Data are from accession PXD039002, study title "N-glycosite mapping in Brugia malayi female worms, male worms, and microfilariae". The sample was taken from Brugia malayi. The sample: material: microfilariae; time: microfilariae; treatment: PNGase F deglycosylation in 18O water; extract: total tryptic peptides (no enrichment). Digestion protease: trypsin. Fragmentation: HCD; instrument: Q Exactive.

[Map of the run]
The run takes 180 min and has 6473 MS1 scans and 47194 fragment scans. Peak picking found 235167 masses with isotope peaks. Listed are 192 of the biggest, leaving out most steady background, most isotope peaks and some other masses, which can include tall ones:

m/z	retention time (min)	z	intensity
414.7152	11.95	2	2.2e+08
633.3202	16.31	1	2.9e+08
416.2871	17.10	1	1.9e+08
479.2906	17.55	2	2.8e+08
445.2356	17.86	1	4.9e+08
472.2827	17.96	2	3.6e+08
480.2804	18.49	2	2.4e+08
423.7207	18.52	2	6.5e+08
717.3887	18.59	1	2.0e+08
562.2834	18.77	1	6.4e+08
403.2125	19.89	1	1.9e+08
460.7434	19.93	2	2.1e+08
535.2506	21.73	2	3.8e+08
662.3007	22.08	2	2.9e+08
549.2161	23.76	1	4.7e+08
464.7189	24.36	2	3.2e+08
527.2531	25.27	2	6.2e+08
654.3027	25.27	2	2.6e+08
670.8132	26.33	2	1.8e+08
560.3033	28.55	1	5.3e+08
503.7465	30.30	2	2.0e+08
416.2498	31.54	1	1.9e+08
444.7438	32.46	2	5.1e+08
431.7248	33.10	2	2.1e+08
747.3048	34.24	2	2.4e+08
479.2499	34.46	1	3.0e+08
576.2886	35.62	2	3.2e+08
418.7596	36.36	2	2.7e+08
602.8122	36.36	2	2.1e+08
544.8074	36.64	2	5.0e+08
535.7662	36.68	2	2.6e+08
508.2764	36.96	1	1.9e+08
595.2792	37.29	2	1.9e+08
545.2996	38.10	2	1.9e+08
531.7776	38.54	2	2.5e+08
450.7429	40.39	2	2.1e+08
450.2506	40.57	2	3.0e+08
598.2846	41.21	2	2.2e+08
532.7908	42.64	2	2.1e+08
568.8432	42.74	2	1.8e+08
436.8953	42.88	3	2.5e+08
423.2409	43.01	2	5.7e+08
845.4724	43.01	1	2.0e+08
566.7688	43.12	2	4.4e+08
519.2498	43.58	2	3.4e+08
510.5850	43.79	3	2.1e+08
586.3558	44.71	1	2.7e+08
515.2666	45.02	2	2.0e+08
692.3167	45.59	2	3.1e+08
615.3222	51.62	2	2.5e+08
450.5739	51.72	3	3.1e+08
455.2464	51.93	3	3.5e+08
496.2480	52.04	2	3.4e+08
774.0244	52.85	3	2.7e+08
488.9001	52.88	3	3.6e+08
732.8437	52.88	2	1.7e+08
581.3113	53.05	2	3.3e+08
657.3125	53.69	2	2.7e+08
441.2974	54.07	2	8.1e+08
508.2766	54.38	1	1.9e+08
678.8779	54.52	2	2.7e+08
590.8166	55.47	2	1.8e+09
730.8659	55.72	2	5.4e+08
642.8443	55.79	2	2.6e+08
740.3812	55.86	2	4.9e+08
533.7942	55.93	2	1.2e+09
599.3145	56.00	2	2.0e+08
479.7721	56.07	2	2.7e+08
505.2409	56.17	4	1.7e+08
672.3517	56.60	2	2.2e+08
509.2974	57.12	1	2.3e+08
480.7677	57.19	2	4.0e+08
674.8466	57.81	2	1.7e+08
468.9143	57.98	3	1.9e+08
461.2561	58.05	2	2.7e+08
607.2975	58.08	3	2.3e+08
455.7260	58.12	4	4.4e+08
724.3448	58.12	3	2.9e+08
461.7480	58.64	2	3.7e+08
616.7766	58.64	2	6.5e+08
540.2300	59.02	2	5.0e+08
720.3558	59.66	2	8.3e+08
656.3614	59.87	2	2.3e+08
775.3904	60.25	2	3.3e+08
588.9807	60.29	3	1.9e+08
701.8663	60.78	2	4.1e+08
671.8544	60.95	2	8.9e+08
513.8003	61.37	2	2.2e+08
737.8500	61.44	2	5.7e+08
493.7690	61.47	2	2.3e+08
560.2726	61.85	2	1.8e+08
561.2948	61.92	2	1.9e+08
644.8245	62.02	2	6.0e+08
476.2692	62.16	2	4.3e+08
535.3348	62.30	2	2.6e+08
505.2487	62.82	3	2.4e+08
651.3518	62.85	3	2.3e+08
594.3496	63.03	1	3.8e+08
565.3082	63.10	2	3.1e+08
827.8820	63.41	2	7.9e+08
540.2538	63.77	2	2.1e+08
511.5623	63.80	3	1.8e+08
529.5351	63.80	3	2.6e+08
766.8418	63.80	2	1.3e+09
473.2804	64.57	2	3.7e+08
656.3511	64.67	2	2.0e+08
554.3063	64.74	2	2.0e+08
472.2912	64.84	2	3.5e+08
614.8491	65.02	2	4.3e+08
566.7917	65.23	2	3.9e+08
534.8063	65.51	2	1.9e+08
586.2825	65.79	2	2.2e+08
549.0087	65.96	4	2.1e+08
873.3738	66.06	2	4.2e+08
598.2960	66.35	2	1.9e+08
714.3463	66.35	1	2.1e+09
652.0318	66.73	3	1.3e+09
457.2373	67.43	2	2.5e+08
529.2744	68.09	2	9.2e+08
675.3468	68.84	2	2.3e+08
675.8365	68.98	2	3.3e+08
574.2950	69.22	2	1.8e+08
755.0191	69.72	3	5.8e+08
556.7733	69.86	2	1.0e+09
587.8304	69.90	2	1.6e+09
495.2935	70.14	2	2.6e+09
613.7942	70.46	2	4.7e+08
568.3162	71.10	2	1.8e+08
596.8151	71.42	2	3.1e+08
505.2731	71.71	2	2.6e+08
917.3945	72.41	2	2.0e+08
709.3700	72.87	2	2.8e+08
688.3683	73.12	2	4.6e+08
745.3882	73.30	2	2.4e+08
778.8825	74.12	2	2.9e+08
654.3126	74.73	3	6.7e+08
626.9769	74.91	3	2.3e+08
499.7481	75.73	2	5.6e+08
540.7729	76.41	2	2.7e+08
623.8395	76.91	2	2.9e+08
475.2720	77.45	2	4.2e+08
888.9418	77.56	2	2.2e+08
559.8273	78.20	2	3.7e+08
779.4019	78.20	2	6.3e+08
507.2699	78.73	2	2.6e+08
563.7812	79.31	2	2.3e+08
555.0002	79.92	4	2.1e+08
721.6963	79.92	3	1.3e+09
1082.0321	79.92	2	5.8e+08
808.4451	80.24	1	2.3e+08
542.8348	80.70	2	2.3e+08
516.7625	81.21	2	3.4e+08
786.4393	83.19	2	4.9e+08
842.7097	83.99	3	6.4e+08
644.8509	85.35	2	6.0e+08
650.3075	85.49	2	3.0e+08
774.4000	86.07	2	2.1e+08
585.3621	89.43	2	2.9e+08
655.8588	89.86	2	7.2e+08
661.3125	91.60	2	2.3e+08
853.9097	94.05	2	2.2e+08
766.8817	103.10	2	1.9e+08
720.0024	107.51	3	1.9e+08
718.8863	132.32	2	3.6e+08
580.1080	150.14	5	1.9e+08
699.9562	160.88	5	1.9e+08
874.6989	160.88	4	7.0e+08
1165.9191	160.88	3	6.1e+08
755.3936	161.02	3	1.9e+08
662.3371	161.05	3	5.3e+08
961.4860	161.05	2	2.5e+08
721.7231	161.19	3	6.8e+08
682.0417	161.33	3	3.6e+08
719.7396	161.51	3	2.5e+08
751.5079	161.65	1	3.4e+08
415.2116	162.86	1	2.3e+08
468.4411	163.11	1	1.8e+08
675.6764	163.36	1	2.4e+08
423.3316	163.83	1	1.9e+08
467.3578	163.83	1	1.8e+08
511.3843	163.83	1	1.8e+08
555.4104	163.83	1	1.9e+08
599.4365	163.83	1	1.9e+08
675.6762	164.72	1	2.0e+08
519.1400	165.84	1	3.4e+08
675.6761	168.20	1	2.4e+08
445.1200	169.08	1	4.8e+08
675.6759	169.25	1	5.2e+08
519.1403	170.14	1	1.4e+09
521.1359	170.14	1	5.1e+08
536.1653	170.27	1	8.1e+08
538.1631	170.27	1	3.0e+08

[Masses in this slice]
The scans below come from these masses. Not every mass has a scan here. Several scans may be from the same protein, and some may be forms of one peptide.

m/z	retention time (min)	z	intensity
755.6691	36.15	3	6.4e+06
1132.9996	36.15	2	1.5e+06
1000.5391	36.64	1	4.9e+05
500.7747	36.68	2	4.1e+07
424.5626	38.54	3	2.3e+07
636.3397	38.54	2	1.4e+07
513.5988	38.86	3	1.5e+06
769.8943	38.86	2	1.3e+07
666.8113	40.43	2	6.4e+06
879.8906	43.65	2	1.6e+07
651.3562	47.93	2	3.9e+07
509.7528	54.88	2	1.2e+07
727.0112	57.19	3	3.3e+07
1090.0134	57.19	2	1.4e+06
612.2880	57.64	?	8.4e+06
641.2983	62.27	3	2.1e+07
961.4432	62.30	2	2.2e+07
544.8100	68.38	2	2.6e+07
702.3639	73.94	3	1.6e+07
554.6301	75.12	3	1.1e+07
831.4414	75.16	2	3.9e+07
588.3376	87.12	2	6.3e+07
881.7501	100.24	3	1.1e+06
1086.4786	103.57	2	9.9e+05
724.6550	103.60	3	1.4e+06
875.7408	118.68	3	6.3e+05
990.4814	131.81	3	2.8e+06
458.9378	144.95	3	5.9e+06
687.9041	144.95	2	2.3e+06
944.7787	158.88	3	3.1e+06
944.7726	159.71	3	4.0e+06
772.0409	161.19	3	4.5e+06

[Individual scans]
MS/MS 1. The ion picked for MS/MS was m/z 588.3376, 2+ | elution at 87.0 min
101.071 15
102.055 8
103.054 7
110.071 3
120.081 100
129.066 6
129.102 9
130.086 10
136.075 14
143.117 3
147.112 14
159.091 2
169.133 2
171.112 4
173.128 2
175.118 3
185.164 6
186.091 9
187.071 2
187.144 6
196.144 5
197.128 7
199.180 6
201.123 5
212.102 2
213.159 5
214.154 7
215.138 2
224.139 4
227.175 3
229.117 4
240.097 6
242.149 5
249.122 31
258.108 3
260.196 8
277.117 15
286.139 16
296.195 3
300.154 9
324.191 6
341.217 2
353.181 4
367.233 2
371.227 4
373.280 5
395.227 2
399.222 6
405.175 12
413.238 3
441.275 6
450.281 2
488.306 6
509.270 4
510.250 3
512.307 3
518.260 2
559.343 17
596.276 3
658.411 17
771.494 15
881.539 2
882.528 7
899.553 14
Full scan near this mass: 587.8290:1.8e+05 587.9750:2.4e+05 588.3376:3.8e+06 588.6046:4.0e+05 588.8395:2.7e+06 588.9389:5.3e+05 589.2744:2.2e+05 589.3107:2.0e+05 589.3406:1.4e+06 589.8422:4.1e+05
First choice: FEQLVADLIK, 99%
Ions assigned: 101.07 immonium Q, 102.06 immonium E, 120.08 immonium F, 129.10 y1-18, 130.09 y1-17, 143.12 VA-28 internal, 147.11 y1, 171.11 VA internal, 185.16 LV-28 internal, 187.07 AD internal, 199.18 LI-28 internal, 201.12 DL-28 internal, 213.16 LV internal, 214.15 QL-28 internal, 227.18 LI internal, 229.12 DL internal, 240.10 EQ-18 internal, 242.15 QL internal, 249.12 a2, 258.11 EQ internal, 260.20 y2, 277.12 b2, 286.14 VAD internal, 300.15 ADL internal, 341.22 QLV internal, 373.28 y3, 399.22 LVAD internal, 405.18 b3, 413.24 ADLI internal, 441.28 y8-18(2+), 450.28 y8(2+), 488.31 y4, 518.26 b4, 559.34 y5, 658.41 y6, 771.49 y7, 881.54 y8-18, 882.53 y8-17, 899.55 y8

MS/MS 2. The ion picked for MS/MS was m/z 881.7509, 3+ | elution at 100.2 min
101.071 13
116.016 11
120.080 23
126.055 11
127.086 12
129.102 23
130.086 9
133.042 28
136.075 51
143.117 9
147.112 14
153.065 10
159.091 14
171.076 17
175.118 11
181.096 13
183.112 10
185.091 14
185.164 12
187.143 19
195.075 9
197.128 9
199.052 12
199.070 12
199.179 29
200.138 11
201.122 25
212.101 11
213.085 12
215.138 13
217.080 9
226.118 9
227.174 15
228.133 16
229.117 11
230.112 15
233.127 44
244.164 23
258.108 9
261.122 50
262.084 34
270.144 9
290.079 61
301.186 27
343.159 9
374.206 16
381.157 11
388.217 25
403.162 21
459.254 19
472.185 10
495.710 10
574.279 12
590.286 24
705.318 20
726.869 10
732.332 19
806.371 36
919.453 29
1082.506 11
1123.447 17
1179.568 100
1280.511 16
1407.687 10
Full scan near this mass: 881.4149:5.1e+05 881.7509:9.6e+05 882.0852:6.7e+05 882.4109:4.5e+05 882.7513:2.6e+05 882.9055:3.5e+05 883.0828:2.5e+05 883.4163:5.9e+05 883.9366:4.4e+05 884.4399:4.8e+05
First choice: C[Carbamidomethyl]ELSSTTQTDINLPYLTMDASGPK as its M+1 isotope, 99%
Ions assigned: 101.07 immonium Q, 129.10 y1-18, 130.09 y1-17, 133.04 a1, 136.08 immonium Y, 147.11 y1, 183.11 LS-18 internal, 187.14 LT-28 internal, 197.13 LT-18 internal, 199.07 TD-18 internal, 200.14 IN-28 internal, 201.12 LS internal, 212.10 TQ-18 internal, 215.14 LT internal, 217.08 TD internal, 228.13 IN internal, 229.12 DI internal, 230.11 TQ internal, 233.13 PY-28 internal, 244.16 y2, 261.12 PY internal, 262.08 a2, 290.08 b2, 301.19 y3, 343.16 DIN internal, 374.21 LPY internal, 388.22 y4, 403.16 b3, 459.25 y5, 472.19 b4-18, 574.28 y6, 590.29 y11(2+), 705.32 y7, 806.37 y8, 919.45 y9, 1082.51 y10, 1123.45 b10, 1179.57 y11

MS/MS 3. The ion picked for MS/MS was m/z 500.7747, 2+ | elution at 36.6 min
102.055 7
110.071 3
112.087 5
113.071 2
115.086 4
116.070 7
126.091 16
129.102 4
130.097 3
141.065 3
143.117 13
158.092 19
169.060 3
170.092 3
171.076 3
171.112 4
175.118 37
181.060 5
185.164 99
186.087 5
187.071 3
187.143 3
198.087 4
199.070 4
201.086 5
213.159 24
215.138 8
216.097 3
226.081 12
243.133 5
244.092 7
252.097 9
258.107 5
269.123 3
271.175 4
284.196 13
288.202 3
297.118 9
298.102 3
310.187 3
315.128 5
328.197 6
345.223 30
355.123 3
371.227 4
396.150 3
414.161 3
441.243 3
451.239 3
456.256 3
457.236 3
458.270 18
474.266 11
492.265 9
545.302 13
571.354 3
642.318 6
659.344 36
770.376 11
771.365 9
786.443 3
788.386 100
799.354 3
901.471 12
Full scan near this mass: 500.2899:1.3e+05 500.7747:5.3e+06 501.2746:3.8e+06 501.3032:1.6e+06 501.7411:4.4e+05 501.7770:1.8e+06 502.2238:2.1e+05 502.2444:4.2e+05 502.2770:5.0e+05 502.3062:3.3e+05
First choice: VIENAEGIR, 99%
Ions assigned: 102.06 immonium E, 112.09 immonium R-17, 143.12 GI-28 internal, 158.09 y1-17, 169.06 EG-18 internal, 171.11 GI internal, 175.12 y1, 185.16 a2, 186.09 NA internal, 187.07 EG internal, 201.09 AE internal, 213.16 b2, 215.14 IE-28 internal, 216.10 EN-28 internal, 226.08 EN-18 internal, 243.13 IE internal, 244.09 EN internal, 258.11 AEG internal, 271.18 y2-17, 288.20 y2, 297.12 ENA-18 internal, 315.13 ENA internal, 328.20 y3-17, 345.22 y3, 451.24 y8(2+), 456.26 y4-18, 457.24 y4-17, 474.27 y4, 492.27 parent-17(2+), 545.30 y5, 642.32 y6-17, 659.34 y6, 770.38 y7-18, 771.37 y7-17, 788.39 y7, 901.47 y8

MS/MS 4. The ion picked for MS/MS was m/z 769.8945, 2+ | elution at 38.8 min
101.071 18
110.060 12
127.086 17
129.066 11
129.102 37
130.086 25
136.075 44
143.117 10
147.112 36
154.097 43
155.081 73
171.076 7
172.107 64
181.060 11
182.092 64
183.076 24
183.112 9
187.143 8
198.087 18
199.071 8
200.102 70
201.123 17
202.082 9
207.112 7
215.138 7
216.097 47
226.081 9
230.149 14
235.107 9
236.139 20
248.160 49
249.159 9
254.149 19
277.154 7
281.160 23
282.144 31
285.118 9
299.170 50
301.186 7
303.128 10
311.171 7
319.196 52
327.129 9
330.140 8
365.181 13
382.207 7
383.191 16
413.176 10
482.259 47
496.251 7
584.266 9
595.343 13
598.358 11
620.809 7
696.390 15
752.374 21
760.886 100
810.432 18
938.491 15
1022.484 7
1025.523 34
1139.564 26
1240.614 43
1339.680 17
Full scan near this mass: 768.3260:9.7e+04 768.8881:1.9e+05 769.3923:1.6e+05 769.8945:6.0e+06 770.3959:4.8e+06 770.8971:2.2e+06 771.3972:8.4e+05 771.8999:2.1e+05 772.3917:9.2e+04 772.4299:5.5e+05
First choice: QAVTNSQNTLYATK, 99%
Ions assigned: 101.07 a1, 129.10 y1-18, 130.09 y1-17, 136.08 immonium Y, 147.11 y1, 172.11 a2, 182.09 b2-18, 183.08 b2-17, 183.11 VT-18 internal, 187.14 TL-28 internal, 198.09 TN-18 internal, 200.10 b2, 201.12 VT internal, 202.08 NS internal, 207.11 YA-28 internal, 215.14 TL internal, 216.10 TN internal, 230.15 y2-18, 235.11 YA internal, 248.16 y2, 249.16 LY-28 internal, 277.15 LY internal, 281.16 b3-18, 282.14 b3-17, 285.12 TNS-18 internal, 299.17 b3, 301.19 y3-18, 303.13 TNS internal, 319.20 y3, 330.14 NSQ internal, 382.21 b4-18, 383.19 b4-17, 482.26 y4, 496.25 b5-18, 584.27 b6-17, 595.34 y5, 620.81 y11(2+), 696.39 y6, 760.89 parent-18(2+), 810.43 y7, 938.49 y8, 1025.52 y9, 1139.56 y10, 1240.61 y11, 1339.68 y12

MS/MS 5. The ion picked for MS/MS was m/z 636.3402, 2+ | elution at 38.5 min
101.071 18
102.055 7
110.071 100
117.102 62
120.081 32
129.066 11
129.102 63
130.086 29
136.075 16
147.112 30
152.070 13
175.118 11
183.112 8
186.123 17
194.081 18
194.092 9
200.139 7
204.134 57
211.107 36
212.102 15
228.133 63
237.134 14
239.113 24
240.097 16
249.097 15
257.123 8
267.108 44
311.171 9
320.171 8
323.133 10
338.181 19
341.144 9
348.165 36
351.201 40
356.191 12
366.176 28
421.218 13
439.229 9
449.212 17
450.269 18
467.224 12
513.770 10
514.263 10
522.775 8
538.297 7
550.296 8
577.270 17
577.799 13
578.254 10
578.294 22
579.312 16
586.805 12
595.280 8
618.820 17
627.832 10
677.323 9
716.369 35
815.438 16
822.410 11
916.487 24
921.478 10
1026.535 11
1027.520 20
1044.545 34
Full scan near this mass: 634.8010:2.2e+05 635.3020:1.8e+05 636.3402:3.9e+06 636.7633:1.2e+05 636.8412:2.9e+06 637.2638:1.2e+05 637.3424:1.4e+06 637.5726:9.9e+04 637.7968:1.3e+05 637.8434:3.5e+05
First choice: VQQTVHEVFGK, 99%
Ions assigned: 101.07 immonium Q, 102.06 immonium E, 110.07 immonium H, 120.08 immonium F, 129.10 y1-18, 130.09 y1-17, 147.11 y1, 186.12 y2-18, 200.14 a2, 204.13 y2, 211.11 b2-17, 228.13 b2, 237.13 VH internal, 239.11 HE-28 internal, 249.10 HE-18 internal, 257.12 QQ internal, 267.11 HE internal, 338.18 b3-18, 348.17 VHE-18 internal, 351.20 y3, 356.19 b3, 366.18 VHE internal, 439.23 b4-18, 450.27 y4, 467.22 TVHE internal, 513.77 y9-18(2+), 514.26 y9-17(2+), 522.78 y9(2+), 538.30 b5-18, 577.80 y10-18(2+), 578.29 y10-17(2+), 579.31 y5, 586.81 y10(2+), 716.37 y6, 815.44 y7, 822.41 b7, 916.49 y8, 921.48 b8, 1026.54 y9-18, 1027.52 y9-17, 1044.55 y9

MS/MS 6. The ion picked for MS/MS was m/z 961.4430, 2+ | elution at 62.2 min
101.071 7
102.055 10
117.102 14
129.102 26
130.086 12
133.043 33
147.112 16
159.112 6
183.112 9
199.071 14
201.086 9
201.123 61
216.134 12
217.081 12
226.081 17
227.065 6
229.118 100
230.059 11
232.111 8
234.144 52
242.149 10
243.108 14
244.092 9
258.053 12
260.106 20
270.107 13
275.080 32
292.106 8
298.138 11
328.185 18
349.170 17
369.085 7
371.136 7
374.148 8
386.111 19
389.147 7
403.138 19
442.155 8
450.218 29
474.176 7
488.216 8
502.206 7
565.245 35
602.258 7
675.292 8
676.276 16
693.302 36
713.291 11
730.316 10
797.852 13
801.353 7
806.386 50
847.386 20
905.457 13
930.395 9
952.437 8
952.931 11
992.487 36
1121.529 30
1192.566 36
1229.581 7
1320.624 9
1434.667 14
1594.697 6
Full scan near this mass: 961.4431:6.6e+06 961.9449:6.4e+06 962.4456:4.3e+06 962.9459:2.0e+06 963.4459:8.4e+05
First choice: VEVC[Carbamidomethyl]NQAESVIQDTDSK, 99%
Ions assigned: 101.07 immonium Q, 102.06 immonium E, 129.10 y1-18, 130.09 y1-17, 133.04 immonium C(cam), 147.11 y1, 199.07 ES-18 internal, 201.09 AE internal, 201.12 a2, 216.13 y2-18, 217.08 ES internal, 229.12 b2, 232.11 VC[Carbamidomethyl]-28 internal, 234.14 y2, 242.15 IQ internal, 243.11 NQ internal, 244.09 QD internal, 260.11 VC[Carbamidomethyl] internal, 275.08 C[Carbamidomethyl]N internal, 328.19 b3, 349.17 y3, 371.14 EVC[Carbamidomethyl]-18 internal, 374.15 VC[Carbamidomethyl]N internal, 389.15 EVC[Carbamidomethyl] internal, 403.14 C[Carbamidomethyl]NQ internal, 450.22 y4, 474.18 C[Carbamidomethyl]NQA internal, 488.22 b4, 502.21 VC[Carbamidomethyl]NQ internal, 565.25 y5, 602.26 b5, 675.29 y6-18, 676.28 y6-17, 693.30 y6, 713.29 b6-17, 730.32 b6, 797.85 y14(2+), 801.35 b7, 806.39 y7, 847.39 y15(2+), 905.46 y8, 930.40 b8, 952.44 parent-18(2+), 952.93 parent-17(2+), 992.49 y9, 1121.53 y10, 1192.57 y11, 1229.58 b11, 1320.62 y12, 1434.67 y13, 1594.70 y14

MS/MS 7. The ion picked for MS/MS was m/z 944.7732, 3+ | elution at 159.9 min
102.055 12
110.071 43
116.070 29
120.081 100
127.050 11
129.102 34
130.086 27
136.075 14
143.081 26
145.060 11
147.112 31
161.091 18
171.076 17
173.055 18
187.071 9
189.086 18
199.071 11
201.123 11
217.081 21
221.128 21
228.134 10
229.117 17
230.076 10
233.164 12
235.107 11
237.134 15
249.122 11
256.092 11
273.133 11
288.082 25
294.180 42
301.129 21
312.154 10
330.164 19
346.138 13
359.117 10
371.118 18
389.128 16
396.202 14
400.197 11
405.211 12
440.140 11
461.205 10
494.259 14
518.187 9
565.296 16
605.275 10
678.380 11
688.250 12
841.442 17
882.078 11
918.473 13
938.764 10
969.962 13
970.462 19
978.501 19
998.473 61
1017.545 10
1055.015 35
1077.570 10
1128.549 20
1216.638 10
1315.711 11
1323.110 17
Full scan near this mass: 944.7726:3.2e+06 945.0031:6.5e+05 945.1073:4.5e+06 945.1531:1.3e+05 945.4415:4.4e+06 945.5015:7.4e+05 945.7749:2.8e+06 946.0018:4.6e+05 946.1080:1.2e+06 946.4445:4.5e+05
First choice: STN[Deamidated]GDTFLGGEDFDNALVHYLAAEFK, 90%
Ions assigned: 102.06 immonium E, 110.07 immonium H, 120.08 immonium F, 129.10 y1-18, 130.09 y1-17, 136.08 immonium Y, 143.08 AA internal, 145.06 N[Deamidated]G-28 internal, 147.11 y1, 161.09 a2, 171.08 b2-18, 173.06 N[Deamidated]G internal, 187.07 GE internal, 189.09 b2, 199.07 TN[Deamidated]-18 internal, 217.08 TN[Deamidated] internal, 221.13 TF-28 internal, 228.13 LGG internal, 230.08 DN internal, 237.13 VH internal, 249.12 TF internal, 273.13 HY-28 internal, 288.08 N[Deamidated]GD internal, 294.18 y2, 301.13 HY internal, 359.12 GGED internal, 389.13 TN[Deamidated]GD internal, 400.20 VHY internal, 405.21 y3-18, 494.26 y4, 565.30 y5, 678.38 y6, 841.44 y7, 882.08 y24(3+), 938.76 parent-18(3+), 969.96 y17(2+), 970.46 y17(2+) 13C, 978.50 y8, 998.47 y18(2+), 1055.02 y19(2+), 1077.57 y9, 1128.55 y20(2+)

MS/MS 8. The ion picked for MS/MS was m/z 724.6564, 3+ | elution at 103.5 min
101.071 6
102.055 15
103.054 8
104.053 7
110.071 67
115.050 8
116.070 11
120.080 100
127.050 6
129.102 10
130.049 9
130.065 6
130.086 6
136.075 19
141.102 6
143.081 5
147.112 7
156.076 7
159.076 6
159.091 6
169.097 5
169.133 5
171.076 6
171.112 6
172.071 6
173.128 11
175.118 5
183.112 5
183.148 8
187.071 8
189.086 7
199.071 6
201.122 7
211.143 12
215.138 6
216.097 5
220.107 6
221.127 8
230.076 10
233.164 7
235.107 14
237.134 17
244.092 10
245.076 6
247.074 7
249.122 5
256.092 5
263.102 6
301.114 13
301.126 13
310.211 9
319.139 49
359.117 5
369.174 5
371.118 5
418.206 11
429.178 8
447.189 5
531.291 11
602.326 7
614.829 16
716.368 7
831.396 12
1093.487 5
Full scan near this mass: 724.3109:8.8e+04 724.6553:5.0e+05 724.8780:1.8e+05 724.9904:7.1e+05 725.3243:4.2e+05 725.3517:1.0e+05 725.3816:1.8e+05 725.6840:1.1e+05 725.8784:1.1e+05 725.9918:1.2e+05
First choice: STNGDTFLGGEDFDNALVHY, 90%
Ions assigned: 102.06 immonium E, 110.07 immonium H, 115.05 GG internal, 120.08 immonium F, 136.08 immonium Y, 159.08 GE-28 internal, 171.08 b2-18, 171.11 LG internal, 172.07 NG internal, 187.07 GE internal, 189.09 b2, 216.10 TN internal, 221.13 TF-28 internal, 230.08 DN internal, 235.11 DF-28 internal, 237.13 VH internal, 244.09 GGE internal, 245.08 ED internal, 249.12 TF internal, 263.10 DF internal, 301.11 DNA internal, 301.13 y2-18, 319.14 y2, 359.12 GGED internal, 418.21 y3, 531.29 y4, 602.33 y5, 716.37 y6, 831.40 y7, 1093.49 y9

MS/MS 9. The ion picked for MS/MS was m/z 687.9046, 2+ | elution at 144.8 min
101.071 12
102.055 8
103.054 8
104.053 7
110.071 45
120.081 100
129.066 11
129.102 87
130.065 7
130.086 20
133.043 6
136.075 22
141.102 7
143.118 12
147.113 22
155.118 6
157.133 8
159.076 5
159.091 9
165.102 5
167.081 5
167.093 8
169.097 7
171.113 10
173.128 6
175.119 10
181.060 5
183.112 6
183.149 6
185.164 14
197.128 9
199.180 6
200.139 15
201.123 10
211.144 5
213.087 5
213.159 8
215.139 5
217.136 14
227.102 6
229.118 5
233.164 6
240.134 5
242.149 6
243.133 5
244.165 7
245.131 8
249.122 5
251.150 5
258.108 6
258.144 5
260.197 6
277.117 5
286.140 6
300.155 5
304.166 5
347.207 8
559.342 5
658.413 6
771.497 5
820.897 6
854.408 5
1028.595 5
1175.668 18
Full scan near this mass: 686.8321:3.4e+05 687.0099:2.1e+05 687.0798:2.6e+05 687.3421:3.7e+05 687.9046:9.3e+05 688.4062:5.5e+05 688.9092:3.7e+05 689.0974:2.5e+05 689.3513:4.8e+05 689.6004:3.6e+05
Compared with scan 1, this peptide measures about 199.13 Da heavier. Recurring here: that scan's y1, y2, y5, y6 and y7.
First choice: AKFEQLVADLIK, 99%
Ions assigned: 101.07 immonium Q, 102.06 immonium E, 120.08 immonium F, 129.10 y1-18, 130.09 y1-17, 147.11 y1, 183.11 b2-17, 200.14 b2, 260.20 y2, 286.14 VAD internal, 300.16 ADL internal, 347.21 b3, 559.34 y5, 658.41 y6, 771.50 y7, 1028.60 y9, 1175.67 y10

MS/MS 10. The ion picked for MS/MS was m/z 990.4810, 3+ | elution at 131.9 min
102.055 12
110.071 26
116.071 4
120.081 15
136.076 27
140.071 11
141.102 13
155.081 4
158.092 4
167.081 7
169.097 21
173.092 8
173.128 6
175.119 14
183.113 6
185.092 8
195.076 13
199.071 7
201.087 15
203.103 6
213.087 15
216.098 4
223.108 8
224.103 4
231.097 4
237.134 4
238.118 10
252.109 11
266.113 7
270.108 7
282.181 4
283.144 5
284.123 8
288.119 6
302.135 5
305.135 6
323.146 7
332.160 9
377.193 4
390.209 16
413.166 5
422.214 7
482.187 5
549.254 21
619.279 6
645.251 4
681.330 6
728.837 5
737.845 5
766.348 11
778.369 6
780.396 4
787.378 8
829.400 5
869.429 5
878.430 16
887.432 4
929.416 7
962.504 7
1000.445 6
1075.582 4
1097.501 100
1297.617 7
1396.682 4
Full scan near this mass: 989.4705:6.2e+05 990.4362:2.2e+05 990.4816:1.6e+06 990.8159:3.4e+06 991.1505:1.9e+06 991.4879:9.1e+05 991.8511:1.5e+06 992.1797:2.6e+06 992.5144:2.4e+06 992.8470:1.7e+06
First choice: ETAESYLGTTVHNAVVTVPAYFNDSQR, 99%
Ions assigned: 102.06 a1, 110.07 immonium H, 120.08 immonium F, 136.08 immonium Y, 141.10 PA-28 internal, 155.08 TA-18 internal, 158.09 y1-17, 169.10 PA internal, 173.09 TA internal, 175.12 y1, 201.09 AE internal, 203.10 a2, 213.09 b2-18, 216.10 SQ internal, 231.10 b2, 237.13 VH internal, 252.11 HN internal, 270.11 AES-18 internal, 284.12 b3-18, 288.12 AES internal, 302.14 b3, 323.15 HNA internal, 332.16 PAY internal, 390.21 y3, 413.17 b4-18, 422.21 VHNA internal, 549.25 y9(2+), 619.28 y5, 728.84 b14-18(2+), 737.85 b14(2+), 766.35 y6, 778.37 b15-18(2+), 787.38 b15(2+), 878.43 b17-18(2+), 887.43 b17(2+), 929.42 y7, 1000.45 y8, 1097.50 y9, 1297.62 y11, 1396.68 y12

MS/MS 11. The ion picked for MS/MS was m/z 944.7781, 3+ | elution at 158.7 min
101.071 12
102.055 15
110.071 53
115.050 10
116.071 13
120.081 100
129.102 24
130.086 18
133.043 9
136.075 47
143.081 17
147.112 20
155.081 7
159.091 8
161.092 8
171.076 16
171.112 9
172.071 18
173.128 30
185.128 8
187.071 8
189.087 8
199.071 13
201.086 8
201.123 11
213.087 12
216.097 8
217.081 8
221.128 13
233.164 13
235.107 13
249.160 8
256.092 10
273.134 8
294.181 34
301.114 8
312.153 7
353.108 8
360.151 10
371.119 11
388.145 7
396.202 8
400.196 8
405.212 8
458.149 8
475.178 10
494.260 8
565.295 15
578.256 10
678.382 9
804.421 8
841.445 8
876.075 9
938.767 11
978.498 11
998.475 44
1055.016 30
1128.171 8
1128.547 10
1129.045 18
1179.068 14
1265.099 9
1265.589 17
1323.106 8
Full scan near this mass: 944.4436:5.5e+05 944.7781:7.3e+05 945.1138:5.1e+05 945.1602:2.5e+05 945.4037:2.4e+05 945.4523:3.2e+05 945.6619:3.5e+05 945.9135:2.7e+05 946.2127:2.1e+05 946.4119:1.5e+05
First choice: STNGDTFLGGEDFDNALVHYLAAEFK as its M+1 isotope, 99%
Ions assigned: 102.06 immonium E, 110.07 immonium H, 115.05 GG internal, 120.08 immonium F, 129.10 y1-18, 130.09 y1-17, 136.08 immonium Y, 143.08 AA internal, 147.11 y1, 161.09 a2, 171.08 b2-18, 171.11 LG internal, 172.07 NG internal, 185.13 AL internal, 187.07 GE internal, 189.09 b2, 199.07 DT-18 internal, 201.09 AE internal, 216.10 TN internal, 217.08 DT internal, 294.18 y2, 301.11 DNA internal, 360.15 b4, 388.15 TNGD internal, 400.20 VHY internal, 405.21 y3-18, 458.15 b5-17, 475.18 b5, 494.26 y4, 565.30 y5, 678.38 y6, 841.45 y7, 938.77 parent-17(3+), 978.50 y8, 998.48 y18(2+), 1055.02 y19(2+), 1128.55 y20(2+), 1129.05 y20(2+) 13C, 1179.07 y21(2+), 1265.10 y23(2+)

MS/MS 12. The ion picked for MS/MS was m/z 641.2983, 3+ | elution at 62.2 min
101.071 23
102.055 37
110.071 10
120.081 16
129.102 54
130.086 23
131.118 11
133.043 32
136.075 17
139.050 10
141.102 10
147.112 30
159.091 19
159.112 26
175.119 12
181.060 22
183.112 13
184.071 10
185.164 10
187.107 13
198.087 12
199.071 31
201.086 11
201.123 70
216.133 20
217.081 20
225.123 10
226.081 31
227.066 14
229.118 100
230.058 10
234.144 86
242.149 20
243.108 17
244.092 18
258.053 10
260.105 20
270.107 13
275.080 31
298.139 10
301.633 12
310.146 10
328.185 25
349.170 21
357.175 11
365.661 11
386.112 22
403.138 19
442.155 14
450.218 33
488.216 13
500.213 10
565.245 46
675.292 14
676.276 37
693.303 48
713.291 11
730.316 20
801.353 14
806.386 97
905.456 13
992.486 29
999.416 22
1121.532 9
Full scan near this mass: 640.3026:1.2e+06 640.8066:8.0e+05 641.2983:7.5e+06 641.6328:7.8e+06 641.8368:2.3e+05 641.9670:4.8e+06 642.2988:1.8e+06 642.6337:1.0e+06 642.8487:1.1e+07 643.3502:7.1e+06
The same neutral mass as scan 6, in a different charge state and at about the same time. The peaks in common include scan 6's y3, y4, y5, y6, y7, y8, y9 and y10.
First choice: VEVC[Carbamidomethyl]NQAESVIQDTDSK, 99%
Ions assigned: 101.07 immonium Q, 102.06 immonium E, 129.10 y1-18, 130.09 y1-17, 133.04 immonium C(cam), 147.11 y1, 159.11 SV-28 internal, 187.11 SV internal, 199.07 ES-18 internal, 201.09 AE internal, 201.12 a2, 216.13 y2-18, 217.08 ES internal, 229.12 b2, 234.14 y2, 242.15 IQ internal, 243.11 NQ internal, 244.09 QD internal, 260.11 VC[Carbamidomethyl] internal, 275.08 C[Carbamidomethyl]N internal, 328.19 b3, 349.17 y3, 357.18 IQD internal, 403.14 C[Carbamidomethyl]NQ internal, 450.22 y4, 488.22 b4, 565.25 y5, 675.29 y6-18, 676.28 y6-17, 693.30 y6, 713.29 b6-17, 730.32 b6, 801.35 b7, 806.39 y7, 905.46 y8, 992.49 y9, 999.42 b9-18, 1121.53 y10

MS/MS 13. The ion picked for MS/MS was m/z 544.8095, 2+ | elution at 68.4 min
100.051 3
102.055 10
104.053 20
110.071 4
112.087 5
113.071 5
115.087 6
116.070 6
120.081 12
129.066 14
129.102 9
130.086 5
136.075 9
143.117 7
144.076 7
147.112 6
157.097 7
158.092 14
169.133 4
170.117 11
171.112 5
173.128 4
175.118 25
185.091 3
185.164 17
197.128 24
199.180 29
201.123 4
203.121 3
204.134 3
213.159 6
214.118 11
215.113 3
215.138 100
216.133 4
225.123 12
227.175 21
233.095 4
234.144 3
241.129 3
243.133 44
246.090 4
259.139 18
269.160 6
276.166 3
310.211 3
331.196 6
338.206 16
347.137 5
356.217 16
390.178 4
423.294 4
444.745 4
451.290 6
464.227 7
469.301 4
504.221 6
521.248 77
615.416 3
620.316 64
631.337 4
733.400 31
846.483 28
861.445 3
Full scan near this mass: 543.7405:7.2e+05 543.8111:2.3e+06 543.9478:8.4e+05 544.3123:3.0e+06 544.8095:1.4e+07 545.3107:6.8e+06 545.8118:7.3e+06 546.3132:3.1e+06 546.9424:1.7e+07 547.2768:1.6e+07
First choice: EILLVGGMTR, 99%
Ions assigned: 102.06 a1, 104.05 immonium M, 112.09 immonium R-17, 129.10 VG-28 internal, 157.10 VG internal, 158.09 y1-17, 175.12 y1, 185.16 LV-28 internal, 199.18 IL-28 internal, 213.16 LV internal, 214.12 VGG internal, 215.14 a2, 225.12 b2-18, 227.18 IL internal, 233.10 MT internal, 243.13 b2, 246.09 GGM internal, 259.14 y2-17, 276.17 y2, 338.21 b3-18, 347.14 GGMT internal, 356.22 b3, 390.18 y3-17, 451.29 b4-18, 464.23 y4, 469.30 b4, 504.22 y5-17, 521.25 y5, 620.32 y6, 733.40 y7, 846.48 y8

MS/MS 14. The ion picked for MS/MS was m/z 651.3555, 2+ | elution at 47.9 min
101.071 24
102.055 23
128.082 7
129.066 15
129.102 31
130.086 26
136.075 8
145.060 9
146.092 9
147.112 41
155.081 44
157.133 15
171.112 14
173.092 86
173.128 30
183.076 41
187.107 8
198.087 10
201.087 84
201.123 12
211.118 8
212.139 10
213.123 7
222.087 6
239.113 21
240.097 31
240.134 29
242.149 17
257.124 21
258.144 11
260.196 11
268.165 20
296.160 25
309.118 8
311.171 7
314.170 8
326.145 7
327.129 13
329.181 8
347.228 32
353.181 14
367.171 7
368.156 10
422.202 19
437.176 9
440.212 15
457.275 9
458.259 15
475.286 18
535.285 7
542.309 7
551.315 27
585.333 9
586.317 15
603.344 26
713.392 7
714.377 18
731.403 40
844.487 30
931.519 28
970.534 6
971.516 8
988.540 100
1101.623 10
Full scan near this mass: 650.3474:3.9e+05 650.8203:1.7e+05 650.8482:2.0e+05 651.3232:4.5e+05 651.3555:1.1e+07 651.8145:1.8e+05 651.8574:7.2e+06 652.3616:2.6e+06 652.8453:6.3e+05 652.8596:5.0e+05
First choice: EAIGSLQQQSLK, 99%
Ions assigned: 101.07 immonium Q, 102.06 a1, 129.10 y1-18, 130.09 y1-17, 145.06 GS internal, 147.11 y1, 171.11 IG internal, 173.09 a2, 173.13 SL-28 internal, 183.08 b2-18, 201.09 b2, 201.12 SL internal, 240.13 IGS-18 internal, 242.15 LQ internal, 257.12 QQ internal, 258.14 IGS internal, 260.20 y2, 296.16 b3-18, 311.17 SLQ-18 internal, 314.17 b3, 329.18 SLQ internal, 347.23 y3, 353.18 b4-18, 440.21 b5-18, 457.28 y4-18, 458.26 y4-17, 475.29 y4, 542.31 y10-18(2+), 551.32 y10(2+), 585.33 y5-18, 586.32 y5-17, 603.34 y5, 713.39 y6-18, 714.38 y6-17, 731.40 y6, 844.49 y7, 931.52 y8, 970.53 y9-18, 971.52 y9-17, 988.54 y9, 1101.62 y10

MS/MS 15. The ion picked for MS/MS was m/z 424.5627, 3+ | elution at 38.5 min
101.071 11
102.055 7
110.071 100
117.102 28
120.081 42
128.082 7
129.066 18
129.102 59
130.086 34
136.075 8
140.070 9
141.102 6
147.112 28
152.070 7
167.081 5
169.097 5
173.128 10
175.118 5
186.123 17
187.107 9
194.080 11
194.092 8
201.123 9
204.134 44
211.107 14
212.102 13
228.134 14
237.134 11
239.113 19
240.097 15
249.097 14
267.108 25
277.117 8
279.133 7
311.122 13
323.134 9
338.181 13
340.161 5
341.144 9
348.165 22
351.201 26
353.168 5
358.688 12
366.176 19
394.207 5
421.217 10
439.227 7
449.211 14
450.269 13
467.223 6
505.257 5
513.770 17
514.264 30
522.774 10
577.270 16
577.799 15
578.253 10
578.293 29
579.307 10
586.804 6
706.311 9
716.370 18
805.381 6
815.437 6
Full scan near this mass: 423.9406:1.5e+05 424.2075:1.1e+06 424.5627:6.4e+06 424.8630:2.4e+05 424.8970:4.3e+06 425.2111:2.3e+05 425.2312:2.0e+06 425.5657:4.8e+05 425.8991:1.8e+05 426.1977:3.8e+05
Same neutral mass as scan 5, in a different charge state and at about the same time. Shared peaks include that scan's y2, y3, y4, y5, y6, y7, y9(2+) and y10(2+).
First choice: VQQTVHEVFGK, 99%
Ions assigned: 101.07 immonium Q, 102.06 immonium E, 110.07 immonium H, 120.08 immonium F, 129.10 y1-18, 130.09 y1-17, 147.11 y1, 173.13 TV-28 internal, 186.12 y2-18, 187.11 y2-17, 201.12 TV internal, 204.13 y2, 211.11 b2-17, 228.13 b2, 237.13 VH internal, 239.11 HE-28 internal, 249.10 HE-18 internal, 267.11 HE internal, 338.18 b3-18, 348.17 VHE-18 internal, 351.20 y3, 358.69 y6(2+), 366.18 VHE internal, 439.23 b4-18, 450.27 y4, 467.22 TVHE internal, 513.77 y9-18(2+), 514.26 y9-17(2+), 522.77 y9(2+), 577.80 y10-18(2+), 578.29 y10-17(2+), 579.31 y5, 586.80 y10(2+), 716.37 y6, 805.38 b7-17, 815.44 y7

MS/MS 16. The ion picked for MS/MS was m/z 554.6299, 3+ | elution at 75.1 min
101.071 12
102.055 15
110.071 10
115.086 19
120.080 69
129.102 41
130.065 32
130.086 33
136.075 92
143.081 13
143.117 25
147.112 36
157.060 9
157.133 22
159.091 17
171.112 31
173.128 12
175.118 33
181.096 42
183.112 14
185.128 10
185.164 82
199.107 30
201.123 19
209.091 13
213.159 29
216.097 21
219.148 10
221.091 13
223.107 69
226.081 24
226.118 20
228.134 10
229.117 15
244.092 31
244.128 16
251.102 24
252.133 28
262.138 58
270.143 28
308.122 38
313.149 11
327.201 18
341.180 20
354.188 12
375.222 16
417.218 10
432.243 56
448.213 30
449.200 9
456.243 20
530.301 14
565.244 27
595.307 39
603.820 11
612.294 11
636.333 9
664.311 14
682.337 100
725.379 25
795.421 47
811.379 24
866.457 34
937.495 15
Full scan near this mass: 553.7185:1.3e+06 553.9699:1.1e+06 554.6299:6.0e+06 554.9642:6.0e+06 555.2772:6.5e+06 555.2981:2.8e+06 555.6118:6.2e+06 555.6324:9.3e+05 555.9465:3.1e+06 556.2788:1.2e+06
First choice: VINEPTAAALSYGLDK, 99%
Ions assigned: 102.06 immonium E, 115.09 AA-28 internal, 129.10 y1-18, 130.09 y1-17, 136.08 immonium Y, 143.08 AA internal, 143.12 GL-28 internal, 147.11 y1, 157.13 AL-28 internal, 171.11 GL internal, 173.13 LS-28 internal, 181.10 PT-18 internal, 183.11 LS-18 internal, 185.13 AL internal, 185.16 a2, 199.11 PT internal, 201.12 LS internal, 213.16 b2, 216.10 NE-28 internal, 221.09 YG internal, 223.11 SY-28 internal, 226.08 NE-18 internal, 228.13 IN internal, 229.12 LD internal, 244.09 NE internal, 244.13 y2-18, 251.10 SY internal, 252.13 PTA-18 internal, 262.14 y2, 270.14 PTA internal, 308.12 SYG internal, 327.20 b3, 341.18 PTAA internal, 375.22 y3, 432.24 y4, 449.20 YGLD internal, 456.24 b4, 595.31 y5, 603.82 y12(2+), 636.33 b6-18, 682.34 y6, 725.38 b7, 795.42 y7, 866.46 y8, 937.50 y9

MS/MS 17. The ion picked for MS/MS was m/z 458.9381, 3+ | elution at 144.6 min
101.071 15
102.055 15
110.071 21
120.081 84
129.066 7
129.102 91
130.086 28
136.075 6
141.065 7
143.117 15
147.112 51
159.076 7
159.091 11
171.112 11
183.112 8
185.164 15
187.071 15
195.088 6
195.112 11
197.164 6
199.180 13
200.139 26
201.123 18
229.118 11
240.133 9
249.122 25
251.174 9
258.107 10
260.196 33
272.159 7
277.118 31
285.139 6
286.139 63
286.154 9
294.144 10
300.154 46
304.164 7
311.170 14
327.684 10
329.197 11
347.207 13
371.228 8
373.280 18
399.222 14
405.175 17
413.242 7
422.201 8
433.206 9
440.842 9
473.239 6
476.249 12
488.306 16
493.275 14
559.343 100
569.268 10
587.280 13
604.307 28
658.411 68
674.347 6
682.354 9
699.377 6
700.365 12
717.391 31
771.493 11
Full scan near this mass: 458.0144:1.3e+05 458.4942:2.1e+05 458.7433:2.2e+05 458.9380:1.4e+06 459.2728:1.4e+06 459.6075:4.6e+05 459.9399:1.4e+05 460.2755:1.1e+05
Same neutral mass as scan 9, at another charge and at about the same time. Shared peaks include that scan's b2, b3, y1, y2, y5, y6 and y7.
First choice: AKFEQLVADLIK, 99%
Ions assigned: 101.07 immonium Q, 102.06 immonium E, 120.08 immonium F, 129.10 y1-18, 130.09 y1-17, 143.12 VA-28 internal, 147.11 y1, 159.08 AD-28 internal, 171.11 VA internal, 183.11 b2-17, 187.07 AD internal, 200.14 b2, 201.12 DL-28 internal, 229.12 DL internal, 249.12 FE-28 internal, 258.11 EQ internal, 260.20 y2, 277.12 FE internal, 286.14 VAD internal, 294.14 b5-17(2+), 300.15 ADL internal, 329.20 b3-18, 347.21 b3, 373.28 y3, 399.22 LVAD internal, 405.18 FEQ internal, 476.25 b4, 488.31 y4, 559.34 y5, 587.28 b5-17, 604.31 b5, 658.41 y6, 699.38 b6-18, 700.37 b6-17, 717.39 b6, 771.49 y7

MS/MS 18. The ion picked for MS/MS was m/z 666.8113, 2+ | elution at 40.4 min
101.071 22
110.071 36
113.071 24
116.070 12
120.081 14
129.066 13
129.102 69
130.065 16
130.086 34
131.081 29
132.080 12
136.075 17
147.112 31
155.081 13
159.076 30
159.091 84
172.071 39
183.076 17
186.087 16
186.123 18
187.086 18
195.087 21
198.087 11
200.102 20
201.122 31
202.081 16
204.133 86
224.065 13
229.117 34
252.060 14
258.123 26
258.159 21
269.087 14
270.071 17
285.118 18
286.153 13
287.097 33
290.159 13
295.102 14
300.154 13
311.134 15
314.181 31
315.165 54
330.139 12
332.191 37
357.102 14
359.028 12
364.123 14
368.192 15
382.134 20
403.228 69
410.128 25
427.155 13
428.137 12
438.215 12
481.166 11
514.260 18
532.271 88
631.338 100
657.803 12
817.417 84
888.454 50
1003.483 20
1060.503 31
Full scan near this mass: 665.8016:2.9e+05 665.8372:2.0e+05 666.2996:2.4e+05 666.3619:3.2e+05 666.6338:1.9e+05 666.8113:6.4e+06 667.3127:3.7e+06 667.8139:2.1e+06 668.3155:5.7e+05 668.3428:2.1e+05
First choice: ASNGDAWVEAQGK, 99%
Ions assigned: 101.07 immonium Q, 129.10 y1-18, 130.09 y1-17, 131.08 a2, 147.11 y1, 159.08 b2, 159.09 immonium W, 172.07 NG internal, 186.09 QG internal, 186.12 y2-18, 200.10 AQ internal, 201.12 VE-28 internal, 202.08 SN internal, 204.13 y2, 229.12 VE internal, 258.12 AW internal, 258.16 WV-28 internal, 286.15 WV internal, 287.10 NGD internal, 300.15 VEA internal, 314.18 y3-18, 315.17 y3-17, 330.14 b4, 332.19 y3, 403.23 y4, 427.16 b5-18, 428.14 b5-17, 514.26 y5-18, 532.27 y5, 631.34 y6, 657.80 parent-18(2+), 817.42 y7, 888.45 y8, 1003.48 y9, 1060.50 y10

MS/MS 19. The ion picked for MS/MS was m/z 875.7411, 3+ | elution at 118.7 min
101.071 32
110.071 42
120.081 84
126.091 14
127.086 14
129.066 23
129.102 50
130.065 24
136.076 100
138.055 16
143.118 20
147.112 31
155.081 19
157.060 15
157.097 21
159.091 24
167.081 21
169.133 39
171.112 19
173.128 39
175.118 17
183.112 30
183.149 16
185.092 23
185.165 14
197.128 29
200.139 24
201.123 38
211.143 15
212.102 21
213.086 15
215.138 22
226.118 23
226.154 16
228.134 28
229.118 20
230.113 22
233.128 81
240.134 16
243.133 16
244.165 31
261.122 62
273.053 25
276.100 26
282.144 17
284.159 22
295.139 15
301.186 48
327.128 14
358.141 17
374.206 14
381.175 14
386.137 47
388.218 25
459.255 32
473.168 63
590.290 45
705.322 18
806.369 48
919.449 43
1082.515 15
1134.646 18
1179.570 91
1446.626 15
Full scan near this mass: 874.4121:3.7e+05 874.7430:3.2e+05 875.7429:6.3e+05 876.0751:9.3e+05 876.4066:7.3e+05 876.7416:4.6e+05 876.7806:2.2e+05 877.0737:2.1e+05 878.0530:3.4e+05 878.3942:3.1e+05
First choice: C[Pyro-carbamidomethyl]ELSSTTQTDINLPYLTMDASGPK, 75%
Ions assigned: 101.07 immonium Q, 129.10 y1-18, 136.08 immonium Y, 147.11 y1, 226.15 y2-18, 244.17 y2, 273.05 b2, 284.16 y3-17, 301.19 y3, 358.14 a3, 374.21 LPY internal, 386.14 b3, 388.22 y4, 459.26 y5, 473.17 b4, 590.29 y11(2+), 705.32 y7, 806.37 y8, 919.45 y9, 1082.52 y10, 1179.57 y11, 1446.63 b13

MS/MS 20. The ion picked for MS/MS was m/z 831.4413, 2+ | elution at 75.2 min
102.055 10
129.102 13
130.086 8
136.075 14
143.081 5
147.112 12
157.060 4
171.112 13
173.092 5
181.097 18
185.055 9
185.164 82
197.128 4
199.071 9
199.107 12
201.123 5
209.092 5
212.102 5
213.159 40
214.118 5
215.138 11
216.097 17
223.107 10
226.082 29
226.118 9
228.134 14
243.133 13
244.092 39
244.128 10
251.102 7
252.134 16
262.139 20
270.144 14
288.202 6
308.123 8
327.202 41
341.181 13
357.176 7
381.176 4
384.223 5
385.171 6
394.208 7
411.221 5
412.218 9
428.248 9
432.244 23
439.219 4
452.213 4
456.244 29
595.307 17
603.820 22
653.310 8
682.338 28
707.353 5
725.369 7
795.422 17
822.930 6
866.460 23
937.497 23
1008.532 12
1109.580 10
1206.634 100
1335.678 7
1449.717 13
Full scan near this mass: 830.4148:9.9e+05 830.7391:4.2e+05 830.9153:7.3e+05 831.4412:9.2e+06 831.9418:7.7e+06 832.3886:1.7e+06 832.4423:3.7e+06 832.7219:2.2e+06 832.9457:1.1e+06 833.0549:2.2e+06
The same neutral mass as scan 16, at another charge and at about the same time. Shared peaks include that scan's y2, y4, y5, y6, y7, y8, y9 and y12(2+).
First choice: VINEPTAAALSYGLDK, 99%
Ions assigned: 102.06 immonium E, 129.10 y1-18, 130.09 y1-17, 136.08 immonium Y, 143.08 AA internal, 147.11 y1, 171.11 GL internal, 173.09 TA internal, 181.10 PT-18 internal, 185.16 a2, 199.11 PT internal, 201.12 LS internal, 213.16 b2, 214.12 AAA internal, 216.10 NE-28 internal, 223.11 SY-28 internal, 226.08 NE-18 internal, 228.13 IN internal, 244.09 NE internal, 244.13 y2-18, 251.10 SY internal, 252.13 PTA-18 internal, 262.14 y2, 270.14 PTA internal, 308.12 SYG internal, 327.20 b3, 341.18 PTAA internal, 357.18 INE internal, 412.22 PTAAA internal, 428.25 a4, 432.24 y4, 439.22 b4-17, 456.24 b4, 595.31 y5, 603.82 y12(2+), 682.34 y6, 795.42 y7, 822.93 parent-17(2+), 866.46 y8, 937.50 y9, 1008.53 y10, 1109.58 y11, 1206.63 y12, 1335.68 y13, 1449.72 y14

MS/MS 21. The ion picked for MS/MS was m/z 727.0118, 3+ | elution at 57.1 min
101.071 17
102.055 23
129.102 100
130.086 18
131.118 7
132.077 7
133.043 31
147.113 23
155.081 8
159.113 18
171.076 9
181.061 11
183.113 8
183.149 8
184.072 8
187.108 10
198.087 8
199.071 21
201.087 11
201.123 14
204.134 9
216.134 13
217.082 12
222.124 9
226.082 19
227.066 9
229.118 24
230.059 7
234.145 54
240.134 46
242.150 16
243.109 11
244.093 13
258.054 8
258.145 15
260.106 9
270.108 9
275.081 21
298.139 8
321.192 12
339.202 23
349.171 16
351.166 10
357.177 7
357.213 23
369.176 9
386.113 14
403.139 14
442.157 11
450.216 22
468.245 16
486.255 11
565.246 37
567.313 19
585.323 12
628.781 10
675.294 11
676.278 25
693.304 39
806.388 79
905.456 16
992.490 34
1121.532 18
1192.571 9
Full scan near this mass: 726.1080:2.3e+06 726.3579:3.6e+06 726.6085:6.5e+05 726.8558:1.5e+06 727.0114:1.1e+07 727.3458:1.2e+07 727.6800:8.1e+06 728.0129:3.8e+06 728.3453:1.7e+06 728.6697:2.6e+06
Relative to scan 12, this peptide measures about 257.14 Da heavier. Recurring here: that scan's y3, y4, y5, y6, y7, y8, y9 and y10. Moved by the same mass: that scan's b2 to 486.26 (b4 here), b3 to 585.32 (b5 here).
First choice: EKVEVC[Carbamidomethyl]NQAESVIQDTDSK, 99%
Ions assigned: 101.07 immonium Q, 102.06 a1, 129.10 y1-18, 130.09 y1-17, 133.04 immonium C(cam), 147.11 y1, 159.11 SV-28 internal, 187.11 SV internal, 199.07 ES-18 internal, 201.09 AE internal, 201.12 VE-28 internal, 216.13 y2-18, 217.08 ES internal, 229.12 VE internal, 234.15 y2, 240.13 b2-18, 242.15 IQ internal, 243.11 NQ internal, 244.09 QD internal, 258.15 b2, 260.11 VC[Carbamidomethyl] internal, 275.08 C[Carbamidomethyl]N internal, 339.20 b3-18, 349.17 y3, 357.18 IQD internal, 357.21 b3, 403.14 C[Carbamidomethyl]NQ internal, 450.22 y4, 468.25 b4-18, 486.26 b4, 565.25 y5, 567.31 b5-18, 585.32 b5, 628.78 b11-18(2+), 675.29 y6-18, 676.28 y6-17, 693.30 y6, 806.39 y7, 905.46 y8, 992.49 y9, 1121.53 y10, 1192.57 y11

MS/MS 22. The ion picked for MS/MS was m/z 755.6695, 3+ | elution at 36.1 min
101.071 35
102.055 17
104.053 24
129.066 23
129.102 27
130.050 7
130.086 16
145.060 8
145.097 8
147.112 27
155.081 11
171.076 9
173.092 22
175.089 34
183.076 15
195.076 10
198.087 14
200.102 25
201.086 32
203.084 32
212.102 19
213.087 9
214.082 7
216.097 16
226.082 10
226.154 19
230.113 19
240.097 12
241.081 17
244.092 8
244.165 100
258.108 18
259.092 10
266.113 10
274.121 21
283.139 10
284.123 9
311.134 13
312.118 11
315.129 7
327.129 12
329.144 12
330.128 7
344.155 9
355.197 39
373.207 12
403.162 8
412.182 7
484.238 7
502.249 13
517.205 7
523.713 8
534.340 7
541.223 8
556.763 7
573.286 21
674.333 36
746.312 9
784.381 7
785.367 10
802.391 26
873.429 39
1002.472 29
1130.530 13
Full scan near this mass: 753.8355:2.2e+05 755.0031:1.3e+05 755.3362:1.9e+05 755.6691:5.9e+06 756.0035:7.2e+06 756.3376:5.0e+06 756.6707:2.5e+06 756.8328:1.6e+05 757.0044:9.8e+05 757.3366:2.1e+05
First choice: MAAENTQSSSGAQEAQTAEEPK, 99%
Ions assigned: 101.07 immonium Q, 102.06 immonium E, 104.05 immonium M, 129.07 GA internal, 129.10 y1-18, 130.09 y1-17, 145.06 SG internal, 145.10 TA-28 internal, 147.11 y1, 155.08 TA-18 internal, 173.09 TA internal, 175.09 a2, 183.08 AE-18 internal, 198.09 NT-18 internal, 200.10 AQ internal, 201.09 AE internal, 203.08 b2, 212.10 TQ-18 internal, 216.10 NT internal, 226.08 EN-18 internal, 226.15 y2-18, 230.11 TQ internal, 240.10 QE-18 internal, 241.08 EE-18 internal, 244.09 EN internal, 244.17 y2, 258.11 QE internal, 259.09 EE internal, 274.12 b3, 311.13 AQE-18 internal, 312.12 AEE-18 internal, 315.13 AEN internal, 329.14 AQE internal, 330.13 AEE internal, 344.16 NTQ internal, 355.20 y3-18, 373.21 y3, 403.16 b4, 484.24 y4-18, 502.25 y4, 517.21 b5, 556.76 y10-18(2+), 573.29 y5, 674.33 y6, 746.31 b7, 784.38 y7-18, 785.37 y7-17, 802.39 y7, 873.43 y8, 1002.47 y9, 1130.53 y10

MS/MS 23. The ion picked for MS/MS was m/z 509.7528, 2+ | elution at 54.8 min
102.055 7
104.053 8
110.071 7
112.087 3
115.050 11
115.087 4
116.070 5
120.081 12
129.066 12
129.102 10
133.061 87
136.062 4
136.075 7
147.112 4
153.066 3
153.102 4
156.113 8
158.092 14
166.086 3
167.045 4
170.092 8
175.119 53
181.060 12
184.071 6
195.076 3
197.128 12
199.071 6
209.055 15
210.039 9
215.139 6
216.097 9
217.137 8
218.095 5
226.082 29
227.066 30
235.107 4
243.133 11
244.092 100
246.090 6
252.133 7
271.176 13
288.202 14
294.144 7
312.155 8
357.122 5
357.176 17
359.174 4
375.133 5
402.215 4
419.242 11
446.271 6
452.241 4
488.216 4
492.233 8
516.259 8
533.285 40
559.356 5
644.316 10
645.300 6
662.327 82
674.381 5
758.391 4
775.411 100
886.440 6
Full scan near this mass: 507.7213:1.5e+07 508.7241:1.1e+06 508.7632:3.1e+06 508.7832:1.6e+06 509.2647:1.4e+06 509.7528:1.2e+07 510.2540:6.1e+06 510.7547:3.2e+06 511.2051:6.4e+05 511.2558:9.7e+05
First choice: DQIENMIR, 99%
Ions assigned: 102.06 immonium E, 104.05 immonium M, 112.09 immonium R-17, 158.09 y1-17, 175.12 y1, 215.14 IE-28 internal, 216.10 a2, 218.10 NM-28 internal, 226.08 b2-18, 227.07 b2-17, 243.13 IE internal, 244.09 b2, 246.09 NM internal, 271.18 y2-17, 288.20 y2, 357.12 ENM-18 internal, 357.18 b3, 359.17 NMI internal, 375.13 ENM internal, 402.22 y3-17, 419.24 y3, 452.24 y7(2+), 488.22 IENM internal, 516.26 y4-17, 533.29 y4, 644.32 y5-18, 645.30 y5-17, 662.33 y5, 758.39 y6-17, 775.41 y6, 886.44 y7-17

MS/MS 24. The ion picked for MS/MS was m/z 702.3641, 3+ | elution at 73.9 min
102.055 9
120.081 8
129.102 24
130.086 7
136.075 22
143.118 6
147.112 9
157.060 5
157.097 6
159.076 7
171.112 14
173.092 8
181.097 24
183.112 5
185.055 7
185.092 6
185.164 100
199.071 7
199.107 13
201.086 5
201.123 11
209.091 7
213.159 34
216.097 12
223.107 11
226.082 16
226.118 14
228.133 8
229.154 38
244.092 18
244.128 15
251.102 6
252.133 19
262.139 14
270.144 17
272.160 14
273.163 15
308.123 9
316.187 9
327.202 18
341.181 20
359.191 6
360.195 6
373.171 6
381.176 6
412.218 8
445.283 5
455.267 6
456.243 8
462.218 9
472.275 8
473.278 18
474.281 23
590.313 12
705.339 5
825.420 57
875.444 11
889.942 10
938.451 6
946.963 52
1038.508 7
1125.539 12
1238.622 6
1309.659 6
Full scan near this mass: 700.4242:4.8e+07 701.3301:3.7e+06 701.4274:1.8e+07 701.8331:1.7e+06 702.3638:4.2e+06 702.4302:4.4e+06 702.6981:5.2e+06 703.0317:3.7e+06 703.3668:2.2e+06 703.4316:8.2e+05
Relative to scan 20, the neutral mass is about 443.20 Da heavier. Recurring here: that scan's b2, b3, b4, y1 and y2. Shifted by that mass: that scan's y4 to 875.44 (y8 here), y5 to 1038.51 (y9 here), y6 to 1125.54 (y10 here), y7 to 1238.62 (y11 here), y8 to 1309.66 (y12 here).
First choice: VINEPTAAALSYGLDKAEDK, 99%
Ions assigned: 102.06 immonium E, 129.10 y1-18, 130.09 y1-17, 136.08 immonium Y, 143.12 GL-28 internal, 147.11 y1, 171.11 GL internal, 173.09 TA internal, 181.10 PT-18 internal, 183.11 LS-18 internal, 185.16 a2, 199.11 PT internal, 201.09 AE internal, 201.12 LS internal, 213.16 b2, 216.10 NE-28 internal, 223.11 SY-28 internal, 226.08 NE-18 internal, 228.13 IN internal, 244.09 NE internal, 244.13 y2-18, 251.10 SY internal, 252.13 PTA-18 internal, 262.14 y2, 270.14 PTA internal, 272.16 ALS internal, 308.12 SYG internal, 327.20 b3, 341.18 PTAA internal, 373.17 y3-18, 412.22 PTAAA internal, 456.24 b4, 462.22 y4, 590.31 y5, 705.34 y6, 825.42 y16(2+), 875.44 y8, 889.94 y17(2+), 938.45 y18-17(2+), 946.96 y18(2+), 1038.51 y9, 1125.54 y10, 1238.62 y11, 1309.66 y12

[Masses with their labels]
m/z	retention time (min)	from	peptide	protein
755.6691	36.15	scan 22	MAAENTQSSSGAQEAQTAEEPK	bma-hsp-6
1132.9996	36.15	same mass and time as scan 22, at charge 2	MAAENTQSSSGAQEAQTAEEPK	bma-hsp-6
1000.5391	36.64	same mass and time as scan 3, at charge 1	VIENAEGIR	bma-hsp-6
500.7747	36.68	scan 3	VIENAEGIR	bma-hsp-6
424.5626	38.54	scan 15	VQQTVHEVFGK	bma-hsp-6
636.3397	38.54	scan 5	VQQTVHEVFGK	bma-hsp-6
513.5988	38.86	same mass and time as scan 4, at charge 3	QAVTNSQNTLYATK	bma-hsp-6
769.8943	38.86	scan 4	QAVTNSQNTLYATK	bma-hsp-6
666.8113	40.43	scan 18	ASNGDAWVEAQGK	bma-hsp-6
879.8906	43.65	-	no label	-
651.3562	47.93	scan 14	EAIGSLQQQSLK	bma-hsp-6
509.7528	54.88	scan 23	DQIENMIR	bma-hsp-6
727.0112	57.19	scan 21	EKVEVC[Carbamidomethyl]NQAESVIQDTDSK	bma-hsp-6
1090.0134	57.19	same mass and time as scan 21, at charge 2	EKVEVC[Carbamidomethyl]NQAESVIQDTDSK	bma-hsp-6
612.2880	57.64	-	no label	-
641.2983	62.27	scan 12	VEVC[Carbamidomethyl]NQAESVIQDTDSK	bma-hsp-6
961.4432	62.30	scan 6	VEVC[Carbamidomethyl]NQAESVIQDTDSK	bma-hsp-6
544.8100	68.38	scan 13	EILLVGGMTR	bma-hsp-6
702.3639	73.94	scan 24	VINEPTAAALSYGLDKAEDK	bma-hsp-6
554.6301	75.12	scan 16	VINEPTAAALSYGLDK	bma-hsp-6
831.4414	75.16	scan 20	VINEPTAAALSYGLDK	bma-hsp-6
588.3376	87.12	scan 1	FEQLVADLIK	bma-hsp-6
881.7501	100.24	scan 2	C[Carbamidomethyl]ELSSTTQTDINLPYLTMDASGPK as its M+1 isotope	bma-hsp-6
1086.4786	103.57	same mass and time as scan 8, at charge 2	STNGDTFLGGEDFDNALVHY	bma-hsp-6
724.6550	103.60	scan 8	STNGDTFLGGEDFDNALVHY	bma-hsp-6
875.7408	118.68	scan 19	C[Pyro-carbamidomethyl]ELSSTTQTDINLPYLTMDASGPK (uncertain)	bma-hsp-6, if the peptide is right
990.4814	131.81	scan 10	ETAESYLGTTVHNAVVTVPAYFNDSQR	bma-hsp-6
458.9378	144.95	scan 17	AKFEQLVADLIK	bma-hsp-6
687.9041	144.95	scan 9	AKFEQLVADLIK	bma-hsp-6
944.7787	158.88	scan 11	STNGDTFLGGEDFDNALVHYLAAEFK as its M+1 isotope	bma-hsp-6
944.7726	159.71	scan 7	STN[Deamidated]GDTFLGGEDFDNALVHYLAAEFK	bma-hsp-6
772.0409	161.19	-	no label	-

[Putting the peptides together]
- Scans 1, 2, 3, 4, 5, 6, 7, 8, 9, 10, 11, 12, 13, 14, 15, 16, 17, 18, 20, 21, 22, 23 and 24: 18 peptides of Bm13662, isoform a (bma-hsp-6, A0A0H5S7C6). These scans cover residues 65-73, 96-109, 135-147, 164-190, 207-226, 254-279, 305-328, 337-348, 370-379, 383-393, 544-551, 565-583, 623-634 and 643-664 of its 669 residues. Scan 19 may belong here too.